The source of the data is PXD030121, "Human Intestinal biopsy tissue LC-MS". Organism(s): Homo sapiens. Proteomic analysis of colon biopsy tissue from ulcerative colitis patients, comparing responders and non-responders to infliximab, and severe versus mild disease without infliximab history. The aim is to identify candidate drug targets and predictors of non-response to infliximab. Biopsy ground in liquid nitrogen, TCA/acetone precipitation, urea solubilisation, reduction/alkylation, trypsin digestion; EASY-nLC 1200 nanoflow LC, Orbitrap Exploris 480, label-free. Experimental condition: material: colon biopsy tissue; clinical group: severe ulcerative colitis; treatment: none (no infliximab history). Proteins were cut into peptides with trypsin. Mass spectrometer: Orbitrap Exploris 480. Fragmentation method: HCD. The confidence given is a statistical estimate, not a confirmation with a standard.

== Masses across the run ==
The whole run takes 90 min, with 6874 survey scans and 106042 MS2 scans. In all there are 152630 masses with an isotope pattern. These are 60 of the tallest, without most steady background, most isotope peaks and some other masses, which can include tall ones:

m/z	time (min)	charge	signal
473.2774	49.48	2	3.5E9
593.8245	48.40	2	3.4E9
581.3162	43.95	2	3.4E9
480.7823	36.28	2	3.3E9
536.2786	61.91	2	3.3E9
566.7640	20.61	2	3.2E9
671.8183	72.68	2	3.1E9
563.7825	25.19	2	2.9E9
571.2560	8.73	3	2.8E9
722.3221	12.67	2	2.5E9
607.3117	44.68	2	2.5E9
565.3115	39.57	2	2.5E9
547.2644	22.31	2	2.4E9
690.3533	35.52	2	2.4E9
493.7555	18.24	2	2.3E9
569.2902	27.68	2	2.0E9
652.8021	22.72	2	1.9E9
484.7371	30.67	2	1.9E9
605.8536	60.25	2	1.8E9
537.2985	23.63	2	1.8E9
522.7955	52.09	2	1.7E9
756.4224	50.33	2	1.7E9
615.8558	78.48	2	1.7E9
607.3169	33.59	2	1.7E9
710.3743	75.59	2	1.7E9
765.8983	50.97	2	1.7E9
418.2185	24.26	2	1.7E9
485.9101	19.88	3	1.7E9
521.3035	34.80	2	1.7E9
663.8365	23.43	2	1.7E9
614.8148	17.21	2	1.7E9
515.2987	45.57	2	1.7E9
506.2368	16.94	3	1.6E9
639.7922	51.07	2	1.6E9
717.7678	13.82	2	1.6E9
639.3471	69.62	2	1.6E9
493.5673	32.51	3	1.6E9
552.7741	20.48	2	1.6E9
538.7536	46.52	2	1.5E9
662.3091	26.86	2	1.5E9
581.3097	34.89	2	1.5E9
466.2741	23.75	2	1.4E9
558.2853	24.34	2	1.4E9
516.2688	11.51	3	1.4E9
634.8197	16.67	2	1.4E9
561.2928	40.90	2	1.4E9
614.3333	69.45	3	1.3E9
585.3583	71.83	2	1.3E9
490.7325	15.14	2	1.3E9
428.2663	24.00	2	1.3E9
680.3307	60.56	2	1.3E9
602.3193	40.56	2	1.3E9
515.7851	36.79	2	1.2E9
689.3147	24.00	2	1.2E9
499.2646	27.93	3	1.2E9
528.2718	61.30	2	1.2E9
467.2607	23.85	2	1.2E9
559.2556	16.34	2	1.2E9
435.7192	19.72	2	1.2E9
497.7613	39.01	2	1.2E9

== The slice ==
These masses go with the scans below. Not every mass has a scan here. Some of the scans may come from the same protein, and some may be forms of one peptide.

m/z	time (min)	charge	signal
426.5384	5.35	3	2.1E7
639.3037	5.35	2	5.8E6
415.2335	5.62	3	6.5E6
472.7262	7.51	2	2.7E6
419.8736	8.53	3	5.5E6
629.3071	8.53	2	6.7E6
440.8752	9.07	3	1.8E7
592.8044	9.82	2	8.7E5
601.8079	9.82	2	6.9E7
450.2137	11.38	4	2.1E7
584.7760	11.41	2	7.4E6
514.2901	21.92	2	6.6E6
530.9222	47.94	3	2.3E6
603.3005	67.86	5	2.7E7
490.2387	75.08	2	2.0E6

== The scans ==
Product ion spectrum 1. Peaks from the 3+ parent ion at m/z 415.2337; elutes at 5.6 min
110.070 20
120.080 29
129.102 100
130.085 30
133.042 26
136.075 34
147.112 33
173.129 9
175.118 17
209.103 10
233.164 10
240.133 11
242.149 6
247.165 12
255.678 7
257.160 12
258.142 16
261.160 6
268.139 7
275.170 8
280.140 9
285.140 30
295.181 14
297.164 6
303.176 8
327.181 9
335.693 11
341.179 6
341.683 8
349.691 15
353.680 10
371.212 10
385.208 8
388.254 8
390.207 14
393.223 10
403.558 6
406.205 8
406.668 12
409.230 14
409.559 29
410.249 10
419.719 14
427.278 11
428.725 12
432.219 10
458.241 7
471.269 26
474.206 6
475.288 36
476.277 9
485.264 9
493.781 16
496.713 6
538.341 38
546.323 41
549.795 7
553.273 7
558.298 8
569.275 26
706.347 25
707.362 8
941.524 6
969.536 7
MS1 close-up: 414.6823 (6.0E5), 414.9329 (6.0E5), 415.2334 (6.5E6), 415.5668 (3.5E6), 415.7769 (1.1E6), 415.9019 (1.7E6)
Peptide candidates:
1. KC[Carbamidomethyl]LRNPSIQK [very high, 99%]
Fragment annotation: [(129.102, "y1-H2O"), (130.085, "y1-NH3"), (133.042, "imm(C(cam))"), (147.112, "y1"), (257.160, "y2-H2O"), (258.142, "y2-NH3"), (275.170, "y2"), (385.208, "b6++"), (388.254, "y3"), (409.230, "precursor-H2O+++"), (409.559, "precursor-NH3+++"), (419.719, "b7-H2O++"), (428.725, "b7++"), (475.288, "y4"), (485.264, "b8++"), (549.795, "y9-NH3++"), (558.298, "y9++"), (941.524, "a8"), (969.536, "b8")]

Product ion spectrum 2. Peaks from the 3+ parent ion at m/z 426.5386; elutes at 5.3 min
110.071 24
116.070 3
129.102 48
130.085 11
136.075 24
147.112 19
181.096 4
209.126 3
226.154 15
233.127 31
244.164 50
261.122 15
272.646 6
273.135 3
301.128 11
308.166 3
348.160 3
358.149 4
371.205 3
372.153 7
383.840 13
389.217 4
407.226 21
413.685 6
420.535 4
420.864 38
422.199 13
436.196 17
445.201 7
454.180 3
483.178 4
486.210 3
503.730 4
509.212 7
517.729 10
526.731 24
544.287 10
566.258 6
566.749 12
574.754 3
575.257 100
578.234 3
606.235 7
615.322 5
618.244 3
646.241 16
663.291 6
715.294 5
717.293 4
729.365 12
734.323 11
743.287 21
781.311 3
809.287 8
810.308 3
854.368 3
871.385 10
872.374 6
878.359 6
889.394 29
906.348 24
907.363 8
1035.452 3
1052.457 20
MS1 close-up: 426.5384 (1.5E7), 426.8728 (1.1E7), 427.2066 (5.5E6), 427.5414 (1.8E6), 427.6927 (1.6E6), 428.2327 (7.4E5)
Peptide candidates:
1. KPYC[Carbamidomethyl]NAHYPK [very high, 99%]
Fragment annotation: [(110.071, "imm(H)"), (129.102, "y1-H2O"), (130.085, "y1-NH3"), (136.075, "imm(Y)"), (147.112, "y1"), (209.126, "b2-NH3"), (226.154, "b2"), (233.127, "int(PY-CO)"), (244.164, "y2"), (261.122, "int(PY)"), (272.646, "y4++"), (273.135, "int(HY-CO)"), (301.128, "int(HY)"), (308.166, "y5++"), (371.205, "b3-H2O"), (383.840, "y9+++"), (389.217, "b3"), (407.226, "y3"), (420.535, "precursor-H2O+++"), (420.864, "precursor-NH3+++"), (436.196, "b7++"), (445.201, "y7++"), (483.178, "int(C[Carbamidomethyl]NAH)"), (486.210, "int(NAHY)"), (509.212, "b8-NH3++"), (517.729, "b8++"), (526.731, "y8++"), (544.287, "y4"), (566.258, "b9++"), (566.749, "y9-NH3++"), (575.257, "y9++"), (606.235, "int(PYC[Carbamidomethyl]NA)"), (615.322, "y5"), (663.291, "b5"), (717.293, "b6-NH3"), (729.365, "y6"), (734.323, "b6"), (743.287, "int(PYC[Carbamidomethyl]NAH)"), (871.385, "b7"), (872.374, "y7-NH3"), (889.394, "y7"), (1052.457, "y8")]

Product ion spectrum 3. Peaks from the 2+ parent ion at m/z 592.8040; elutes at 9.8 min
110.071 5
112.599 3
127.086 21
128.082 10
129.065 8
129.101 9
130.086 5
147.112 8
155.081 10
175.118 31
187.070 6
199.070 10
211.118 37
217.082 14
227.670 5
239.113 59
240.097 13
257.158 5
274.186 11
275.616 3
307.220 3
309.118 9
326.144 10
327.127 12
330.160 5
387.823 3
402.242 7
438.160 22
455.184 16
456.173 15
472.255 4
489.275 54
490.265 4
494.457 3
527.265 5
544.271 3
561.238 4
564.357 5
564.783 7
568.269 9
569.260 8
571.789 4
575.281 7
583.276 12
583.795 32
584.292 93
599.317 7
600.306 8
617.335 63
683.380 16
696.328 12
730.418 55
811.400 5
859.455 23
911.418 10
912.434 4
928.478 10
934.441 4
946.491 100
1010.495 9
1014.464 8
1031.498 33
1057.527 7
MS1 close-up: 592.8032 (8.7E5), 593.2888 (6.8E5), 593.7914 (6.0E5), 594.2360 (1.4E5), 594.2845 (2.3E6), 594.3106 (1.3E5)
Peptide candidates:
1. QQS[Dehydrated]ELQSQVR [low, 50%]
Fragment annotation: [(175.118, "y1"), (199.070, "int(S[Dehydrated]E)"), (239.113, "b2-H2O"), (240.097, "b2-NH3"), (257.158, "y2-NH3"), (274.186, "y2"), (309.118, "b3-NH3"), (326.144, "b3"), (327.127, "int(QS[Dehydrated]E)"), (402.242, "y3"), (438.160, "b4-NH3"), (455.184, "b4"), (472.255, "y4-NH3"), (489.275, "y4"), (568.269, "b5"), (583.795, "precursor-H2O++"), (584.292, "precursor-NH3++"), (599.317, "y5-H2O"), (600.306, "y5-NH3"), (617.335, "y5"), (696.328, "b6"), (730.418, "y6"), (859.455, "y7"), (911.418, "b8"), (928.478, "y8"), (1010.495, "b9")]

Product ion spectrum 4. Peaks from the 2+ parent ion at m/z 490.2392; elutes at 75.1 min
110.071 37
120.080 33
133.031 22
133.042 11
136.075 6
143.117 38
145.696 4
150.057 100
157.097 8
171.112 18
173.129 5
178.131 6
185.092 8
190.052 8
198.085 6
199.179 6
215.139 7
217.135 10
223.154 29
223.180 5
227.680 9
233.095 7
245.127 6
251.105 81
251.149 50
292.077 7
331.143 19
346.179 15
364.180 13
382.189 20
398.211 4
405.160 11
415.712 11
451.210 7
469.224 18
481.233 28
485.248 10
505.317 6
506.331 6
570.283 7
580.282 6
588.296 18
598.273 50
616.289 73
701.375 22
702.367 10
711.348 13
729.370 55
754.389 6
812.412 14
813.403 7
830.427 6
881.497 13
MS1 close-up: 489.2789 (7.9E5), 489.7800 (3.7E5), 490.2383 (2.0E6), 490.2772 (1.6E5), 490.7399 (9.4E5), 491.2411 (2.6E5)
Peptide candidates:
1. HLMSFLTM [very high, 99%]
Fragment annotation: [(110.071, "imm(H)"), (120.080, "imm(F)"), (150.057, "y1"), (215.139, "int(LT)"), (223.154, "a2"), (233.095, "y2-H2O"), (251.105, "y2"), (251.149, "b2"), (346.179, "y3-H2O"), (364.180, "b3-H2O"), (382.189, "b3"), (415.712, "b7++"), (451.210, "b4-H2O"), (469.224, "b4"), (481.233, "precursor-H2O++"), (580.282, "y5-H2O"), (588.296, "a5"), (598.273, "b5-H2O"), (616.289, "b5"), (701.375, "a6"), (729.370, "b6"), (812.412, "b7-H2O"), (830.427, "b7")]

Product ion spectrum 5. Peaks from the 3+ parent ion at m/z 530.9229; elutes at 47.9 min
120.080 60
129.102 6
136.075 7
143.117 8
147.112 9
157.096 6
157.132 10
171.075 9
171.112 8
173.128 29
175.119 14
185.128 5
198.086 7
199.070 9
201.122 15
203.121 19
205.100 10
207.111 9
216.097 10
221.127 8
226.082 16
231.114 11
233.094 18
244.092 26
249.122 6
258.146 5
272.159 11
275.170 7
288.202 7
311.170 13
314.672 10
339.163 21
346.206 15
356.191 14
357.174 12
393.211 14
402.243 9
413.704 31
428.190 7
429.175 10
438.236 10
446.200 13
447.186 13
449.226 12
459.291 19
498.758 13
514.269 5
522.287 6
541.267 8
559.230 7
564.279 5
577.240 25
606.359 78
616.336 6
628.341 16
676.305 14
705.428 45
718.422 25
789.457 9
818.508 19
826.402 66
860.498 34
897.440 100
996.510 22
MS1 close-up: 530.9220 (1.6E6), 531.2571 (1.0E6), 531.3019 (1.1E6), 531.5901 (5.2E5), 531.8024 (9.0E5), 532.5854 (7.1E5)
Peptide candidates:
1. QSFTMVADT[Dehydrated]PENLR [moderate, 75%]
2. QSFTMVAD[Dehydrated]TPENLR [very low, 15%]
Fragment annotation for the first candidate: [(120.080, "imm(F)"), (143.117, "int(VA-CO)"), (171.112, "int(VA)"), (175.119, "y1"), (198.086, "b2-H2O"), (199.070, "b2-NH3"), (203.121, "int(MV-CO)"), (205.100, "int(TM-CO)"), (216.097, "b2"), (221.127, "int(FT-CO)"), (226.082, "int(EN-H2O)"), (231.114, "int(MV)"), (233.094, "int(TM)"), (244.092, "int(EN)"), (249.122, "int(FT)"), (288.202, "y2"), (314.672, "y5++"), (339.163, "int(ENL-H2O)"), (356.191, "y6++"), (357.174, "int(ENL)"), (402.243, "y3"), (413.704, "y7++"), (446.200, "b4-H2O"), (447.186, "b4-NH3"), (449.226, "y8++"), (498.758, "y9++"), (564.279, "y10++"), (577.240, "b5-H2O"), (628.341, "y5"), (676.305, "b6-H2O"), (826.402, "y7"), (897.440, "y8"), (996.510, "y9")]

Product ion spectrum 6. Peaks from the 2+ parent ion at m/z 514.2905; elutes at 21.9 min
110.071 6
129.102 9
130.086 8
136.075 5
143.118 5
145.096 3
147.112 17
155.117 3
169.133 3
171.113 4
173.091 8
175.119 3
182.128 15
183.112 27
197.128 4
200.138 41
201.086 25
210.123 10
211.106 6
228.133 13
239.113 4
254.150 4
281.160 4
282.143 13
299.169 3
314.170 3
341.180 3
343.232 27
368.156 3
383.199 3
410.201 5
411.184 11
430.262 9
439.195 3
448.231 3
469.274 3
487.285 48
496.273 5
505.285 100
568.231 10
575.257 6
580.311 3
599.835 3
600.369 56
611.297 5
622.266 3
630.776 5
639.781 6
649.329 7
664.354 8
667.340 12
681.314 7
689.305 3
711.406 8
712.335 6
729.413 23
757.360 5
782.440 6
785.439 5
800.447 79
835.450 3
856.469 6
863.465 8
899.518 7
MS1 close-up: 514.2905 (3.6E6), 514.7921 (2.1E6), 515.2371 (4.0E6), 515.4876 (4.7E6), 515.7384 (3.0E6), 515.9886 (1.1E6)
Peptide candidates:
1. QVAELGSPVK [very high, 99%]
Fragment annotation: [(129.102, "y1-H2O"), (130.086, "y1-NH3"), (143.118, "int(VA-CO)"), (147.112, "y1"), (169.133, "int(PV-CO)"), (171.113, "int(VA)"), (173.091, "int(AE-CO)"), (197.128, "int(PV)"), (200.138, "a2"), (201.086, "int(AE)"), (210.123, "b2-H2O"), (211.106, "b2-NH3"), (228.133, "b2"), (281.160, "b3-H2O"), (282.143, "b3-NH3"), (299.169, "b3"), (314.170, "int(AEL)"), (341.180, "int(GSPV)"), (343.232, "y3"), (410.201, "b4-H2O"), (411.184, "b4-NH3"), (430.262, "y4"), (469.274, "y5-H2O"), (487.285, "y5"), (505.285, "precursor-H2O++"), (580.311, "b6-H2O"), (600.369, "y6"), (667.340, "b7-H2O"), (711.406, "y7-H2O"), (729.413, "y7"), (782.440, "y8-H2O"), (800.447, "y8"), (863.465, "b9-H2O"), (899.518, "y9")]
Probably mixed in: THEAEIVEGENHTYC[Carbamidomethyl]IR/4 at m/z 515.24, with y1 175.119, b2 239.113, b3 368.156, b4 439.195, y3 448.231, b5 568.231, y4 611.297, b6 681.314

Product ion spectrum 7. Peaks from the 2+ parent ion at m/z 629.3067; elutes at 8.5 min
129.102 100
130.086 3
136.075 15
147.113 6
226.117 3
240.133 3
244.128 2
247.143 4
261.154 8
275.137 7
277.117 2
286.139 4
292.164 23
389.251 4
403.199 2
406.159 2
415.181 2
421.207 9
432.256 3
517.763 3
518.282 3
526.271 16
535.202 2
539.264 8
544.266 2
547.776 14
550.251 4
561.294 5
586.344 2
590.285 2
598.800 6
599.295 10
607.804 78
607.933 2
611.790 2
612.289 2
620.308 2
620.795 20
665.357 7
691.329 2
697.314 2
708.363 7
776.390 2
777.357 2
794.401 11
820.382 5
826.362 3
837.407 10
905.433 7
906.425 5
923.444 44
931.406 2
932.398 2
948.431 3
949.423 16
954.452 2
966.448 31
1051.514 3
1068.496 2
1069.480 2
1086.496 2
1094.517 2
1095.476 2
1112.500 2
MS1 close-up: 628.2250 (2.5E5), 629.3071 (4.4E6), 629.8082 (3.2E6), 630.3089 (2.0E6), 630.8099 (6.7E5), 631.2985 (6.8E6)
Peptide candidates:
1. YKEEFEK[Carbamyl]NK [high, 90%]
Fragment annotation: [(129.102, "y1-H2O"), (130.086, "y1-NH3"), (136.075, "imm(Y)"), (147.113, "y1"), (244.128, "y2-NH3"), (261.154, "y2"), (275.137, "b2-NH3"), (292.164, "b2"), (403.199, "b3-H2O"), (406.159, "int(EEF)"), (421.207, "b3"), (432.256, "y3"), (535.202, "int(EEFE)"), (539.264, "y8-NH3++"), (544.266, "y4-NH3"), (547.776, "y8++"), (550.251, "b4"), (561.294, "y4"), (620.308, "precursor-H2O++"), (620.795, "precursor-NH3++"), (691.329, "y5-NH3"), (697.314, "b5"), (708.363, "y5"), (820.382, "y6-NH3"), (826.362, "b6"), (837.407, "y6"), (948.431, "y7-H2O"), (949.423, "y7-NH3"), (966.448, "y7")]

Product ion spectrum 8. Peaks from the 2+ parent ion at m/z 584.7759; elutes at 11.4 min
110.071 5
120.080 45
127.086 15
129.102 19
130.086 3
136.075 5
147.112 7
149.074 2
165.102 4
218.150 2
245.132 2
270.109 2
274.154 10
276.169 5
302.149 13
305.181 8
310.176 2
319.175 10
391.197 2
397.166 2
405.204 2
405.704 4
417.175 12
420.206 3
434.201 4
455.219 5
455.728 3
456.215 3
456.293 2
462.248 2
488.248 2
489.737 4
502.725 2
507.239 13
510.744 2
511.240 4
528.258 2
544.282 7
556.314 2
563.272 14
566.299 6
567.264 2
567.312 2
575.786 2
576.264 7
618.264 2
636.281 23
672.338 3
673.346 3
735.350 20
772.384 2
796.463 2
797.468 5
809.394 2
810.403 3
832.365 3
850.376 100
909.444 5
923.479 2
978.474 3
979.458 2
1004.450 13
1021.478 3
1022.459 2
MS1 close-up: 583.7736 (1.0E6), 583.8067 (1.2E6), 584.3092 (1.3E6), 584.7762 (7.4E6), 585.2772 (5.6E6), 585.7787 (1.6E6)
Peptide candidates:
1. MQHAEVYYK [low, 40%]
Fragment annotation: [(110.071, "imm(H)"), (129.102, "y1-H2O"), (130.086, "y1-NH3"), (136.075, "imm(Y)"), (147.112, "y1"), (310.176, "y2"), (397.166, "b3"), (455.219, "y7++"), (456.215, "y3-NH3"), (502.725, "b8-H2O++"), (510.744, "y8-NH3++"), (576.264, "precursor-NH3++"), (772.384, "y6"), (909.444, "y7"), (1022.459, "b8")]

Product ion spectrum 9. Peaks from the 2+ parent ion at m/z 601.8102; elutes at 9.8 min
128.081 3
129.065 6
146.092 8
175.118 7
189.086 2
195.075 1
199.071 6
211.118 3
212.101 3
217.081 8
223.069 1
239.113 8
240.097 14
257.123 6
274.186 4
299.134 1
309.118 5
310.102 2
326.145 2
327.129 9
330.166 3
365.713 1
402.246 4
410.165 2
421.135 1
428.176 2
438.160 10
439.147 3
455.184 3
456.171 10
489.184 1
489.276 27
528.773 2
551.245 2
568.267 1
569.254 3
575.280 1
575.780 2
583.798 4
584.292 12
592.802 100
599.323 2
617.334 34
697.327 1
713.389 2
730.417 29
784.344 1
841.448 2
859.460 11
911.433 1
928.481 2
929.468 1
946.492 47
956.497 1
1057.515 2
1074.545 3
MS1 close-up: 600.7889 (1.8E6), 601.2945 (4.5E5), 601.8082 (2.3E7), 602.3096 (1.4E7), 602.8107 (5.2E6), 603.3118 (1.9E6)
Peptide candidates:
1. QQSELQSQVR [very high, 99%]
Fragment annotation: [(175.118, "y1"), (189.086, "int(SE-CO)"), (199.071, "int(SE-H2O)"), (217.081, "int(SE)"), (239.113, "b2-H2O"), (240.097, "b2-NH3"), (257.123, "b2"), (274.186, "y2"), (326.145, "b3-H2O"), (327.129, "b3-NH3"), (330.166, "int(SEL)"), (365.713, "y6++"), (402.246, "y3"), (455.184, "b4-H2O"), (456.171, "b4-NH3"), (489.276, "y4"), (528.773, "y9-H2O++"), (568.267, "b5-H2O"), (569.254, "b5-NH3"), (592.802, "precursor-H2O++"), (599.323, "y5-H2O"), (617.334, "y5"), (713.389, "y6-NH3"), (730.417, "y6"), (784.344, "b7-NH3"), (841.448, "y7-H2O"), (859.460, "y7"), (928.481, "y8-H2O"), (929.468, "y8-NH3"), (946.492, "y8"), (1057.515, "y9-NH3"), (1074.545, "y9")]

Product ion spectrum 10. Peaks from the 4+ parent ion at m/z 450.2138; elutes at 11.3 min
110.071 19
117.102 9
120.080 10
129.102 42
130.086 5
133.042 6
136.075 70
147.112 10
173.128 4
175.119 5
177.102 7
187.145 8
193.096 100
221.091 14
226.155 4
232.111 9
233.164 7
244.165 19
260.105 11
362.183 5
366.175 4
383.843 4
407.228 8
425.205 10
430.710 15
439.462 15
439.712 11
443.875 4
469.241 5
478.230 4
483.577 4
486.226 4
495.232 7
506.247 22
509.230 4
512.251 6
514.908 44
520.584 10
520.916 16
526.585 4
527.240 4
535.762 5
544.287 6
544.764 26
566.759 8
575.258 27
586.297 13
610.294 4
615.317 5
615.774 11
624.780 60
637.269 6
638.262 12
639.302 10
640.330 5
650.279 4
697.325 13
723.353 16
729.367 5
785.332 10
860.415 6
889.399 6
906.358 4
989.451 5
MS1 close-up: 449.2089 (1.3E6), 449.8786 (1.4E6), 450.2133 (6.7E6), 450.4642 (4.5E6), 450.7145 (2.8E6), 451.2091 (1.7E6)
Against scan 2, this peptide measures about 520.23 Da heavier. Recurring here: that scan's y2, y3, y4, y5, y6, y7, y9++ and y9+++.
Peptide candidates:
1. GYEK[Carbamyl]KPYC[Carbamidomethyl]NAHYPK [low, 50%]
2. GYEKK[Carbamyl]PYC[Carbamidomethyl]NAHYPK [very low, 35%]
Fragment annotation for the first candidate: [(110.071, "imm(H)"), (129.102, "y1-H2O"), (130.086, "y1-NH3"), (133.042, "imm(C(cam))"), (136.075, "imm(Y)"), (147.112, "y1"), (193.096, "a2"), (221.091, "b2"), (226.155, "y2-H2O"), (244.165, "y2"), (383.843, "y9+++"), (407.228, "y3"), (483.577, "y11+++"), (526.585, "y12+++"), (544.287, "y4"), (575.258, "y9++"), (615.317, "y5"), (639.302, "y10++"), (729.367, "y6"), (889.399, "y7")]

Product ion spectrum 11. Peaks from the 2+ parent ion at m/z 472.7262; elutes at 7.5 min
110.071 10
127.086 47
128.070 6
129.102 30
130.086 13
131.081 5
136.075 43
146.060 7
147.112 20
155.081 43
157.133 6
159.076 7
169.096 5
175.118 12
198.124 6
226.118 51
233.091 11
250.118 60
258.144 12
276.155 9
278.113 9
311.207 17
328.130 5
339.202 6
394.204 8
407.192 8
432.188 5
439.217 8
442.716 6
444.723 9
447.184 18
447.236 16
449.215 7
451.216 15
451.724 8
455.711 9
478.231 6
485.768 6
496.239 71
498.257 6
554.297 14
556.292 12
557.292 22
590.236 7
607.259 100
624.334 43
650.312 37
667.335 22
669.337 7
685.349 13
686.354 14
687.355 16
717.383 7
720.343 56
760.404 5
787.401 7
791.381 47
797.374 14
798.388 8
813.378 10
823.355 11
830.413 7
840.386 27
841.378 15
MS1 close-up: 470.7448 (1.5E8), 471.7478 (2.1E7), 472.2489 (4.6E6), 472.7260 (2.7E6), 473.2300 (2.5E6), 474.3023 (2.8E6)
Peptide candidates:
1. NYK[Carbamyl]GYEK [high, 90%]
Fragment annotation: [(129.102, "y1-H2O"), (130.086, "y1-NH3"), (136.075, "imm(Y)"), (147.112, "y1"), (250.118, "a2"), (258.144, "y2-H2O"), (276.155, "y2"), (278.113, "b2"), (407.192, "y6-NH3++"), (432.188, "b3-NH3"), (439.217, "y3"), (449.215, "b3"), (478.231, "y4-H2O"), (496.239, "y4"), (650.312, "y5-NH3"), (667.335, "y5"), (813.378, "y6-NH3")]

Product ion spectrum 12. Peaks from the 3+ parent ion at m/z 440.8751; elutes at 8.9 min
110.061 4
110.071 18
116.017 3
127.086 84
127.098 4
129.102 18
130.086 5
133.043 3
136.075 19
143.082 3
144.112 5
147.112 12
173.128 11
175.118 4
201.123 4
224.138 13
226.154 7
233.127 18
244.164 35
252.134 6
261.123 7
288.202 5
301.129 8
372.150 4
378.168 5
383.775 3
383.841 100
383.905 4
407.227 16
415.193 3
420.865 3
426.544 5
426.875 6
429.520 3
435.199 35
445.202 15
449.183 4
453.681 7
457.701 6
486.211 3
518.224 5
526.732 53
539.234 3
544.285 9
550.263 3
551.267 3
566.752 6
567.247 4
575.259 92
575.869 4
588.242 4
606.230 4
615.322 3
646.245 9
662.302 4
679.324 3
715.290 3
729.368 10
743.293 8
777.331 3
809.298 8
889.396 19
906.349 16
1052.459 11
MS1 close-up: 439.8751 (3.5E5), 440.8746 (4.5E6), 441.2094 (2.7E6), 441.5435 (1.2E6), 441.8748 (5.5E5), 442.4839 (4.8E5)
Relative to scan 2, this peptide measures about 43.01 Da heavier. Shared peaks include that scan's y5, y6, y7, y7++, y8, y8++, y9++ and y9+++. Moved by the same mass, divided by the ion's charge: that scan's b6 to 777.331, b7++ to 457.701, b8++ to 539.234.
Peptide candidates:
1. K[Carbamyl]PYC[Carbamidomethyl]NAHYPK [high, 85%]
Fragment annotation: [(110.071, "imm(H)"), (129.102, "y1-H2O"), (130.086, "y1-NH3"), (133.043, "imm(C(cam))"), (136.075, "imm(Y)"), (144.112, "a1"), (147.112, "y1"), (226.154, "y2-H2O"), (233.127, "int(PY-CO)"), (244.164, "y2"), (252.134, "b2-NH3"), (261.123, "int(PY)"), (301.129, "int(HY)"), (383.841, "y9+++"), (407.227, "y3"), (415.193, "b3-NH3"), (435.199, "precursor-NH3+++"), (445.202, "y7++"), (449.183, "b7-NH3++"), (457.701, "b7++"), (486.211, "int(NAHY)"), (518.224, "y8-NH3++"), (526.732, "y8++"), (539.234, "b8++"), (544.285, "y4"), (575.259, "y9++"), (606.230, "int(PYC[Carbamidomethyl]NA)"), (615.322, "y5"), (729.368, "y6"), (743.293, "int(PYC[Carbamidomethyl]NAH)"), (777.331, "b6"), (889.396, "y7"), (1052.459, "y8")]

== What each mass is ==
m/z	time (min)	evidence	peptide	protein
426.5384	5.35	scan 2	KPYC[Carbamidomethyl]NAHYPK	LASP1 (or a close relative)
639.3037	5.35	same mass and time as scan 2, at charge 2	KPYC[Carbamidomethyl]NAHYPK	LASP1 (or a close relative)
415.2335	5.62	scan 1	KC[Carbamidomethyl]LRNPSIQK	SPON1
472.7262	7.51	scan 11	NYK[Carbamyl]GYEK	LASP1 (or a close relative)
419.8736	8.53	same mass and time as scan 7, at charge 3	YKEEFEK[Carbamyl]NK	LASP1
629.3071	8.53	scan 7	YKEEFEK[Carbamyl]NK	LASP1
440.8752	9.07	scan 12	K[Carbamyl]PYC[Carbamidomethyl]NAHYPK	LASP1 (or a close relative)
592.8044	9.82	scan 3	QQS[Dehydrated]ELQSQVR (only a guess)	LASP1, if the peptide is right
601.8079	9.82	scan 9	QQSELQSQVR	LASP1
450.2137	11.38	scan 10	GYEK[Carbamyl]KPYC[Carbamidomethyl]NAHYPK (site uncertain)	LASP1 (or a close relative)
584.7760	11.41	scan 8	MQHAEVYYK (only a guess)	PBDC1, if the peptide is right
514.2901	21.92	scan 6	QVAELGSPVK	SPON1
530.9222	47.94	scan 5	QSFTMVADT[Dehydrated]PENLR (site uncertain)	LASP1
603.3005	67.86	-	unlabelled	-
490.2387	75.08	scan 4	HLMSFLTM	SPON1

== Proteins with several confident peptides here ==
- Scans 1, 4 and 6: 3 peptides of Spondin-1 (SPON1, Q9HCB6). These scans cover residues 258-267, 312-319 and 719-728 of its 807 residues.
- Scans 2, 5, 7, 9, 10, 11 and 12: 6 peptides of LIM and SH3 domain protein 1 (LASP1, Q14847). These scans cover residues 43-73 and 76-94 of its 261 residues. 3 of the peptides could also come from a close relative. Scan 3 may belong here too.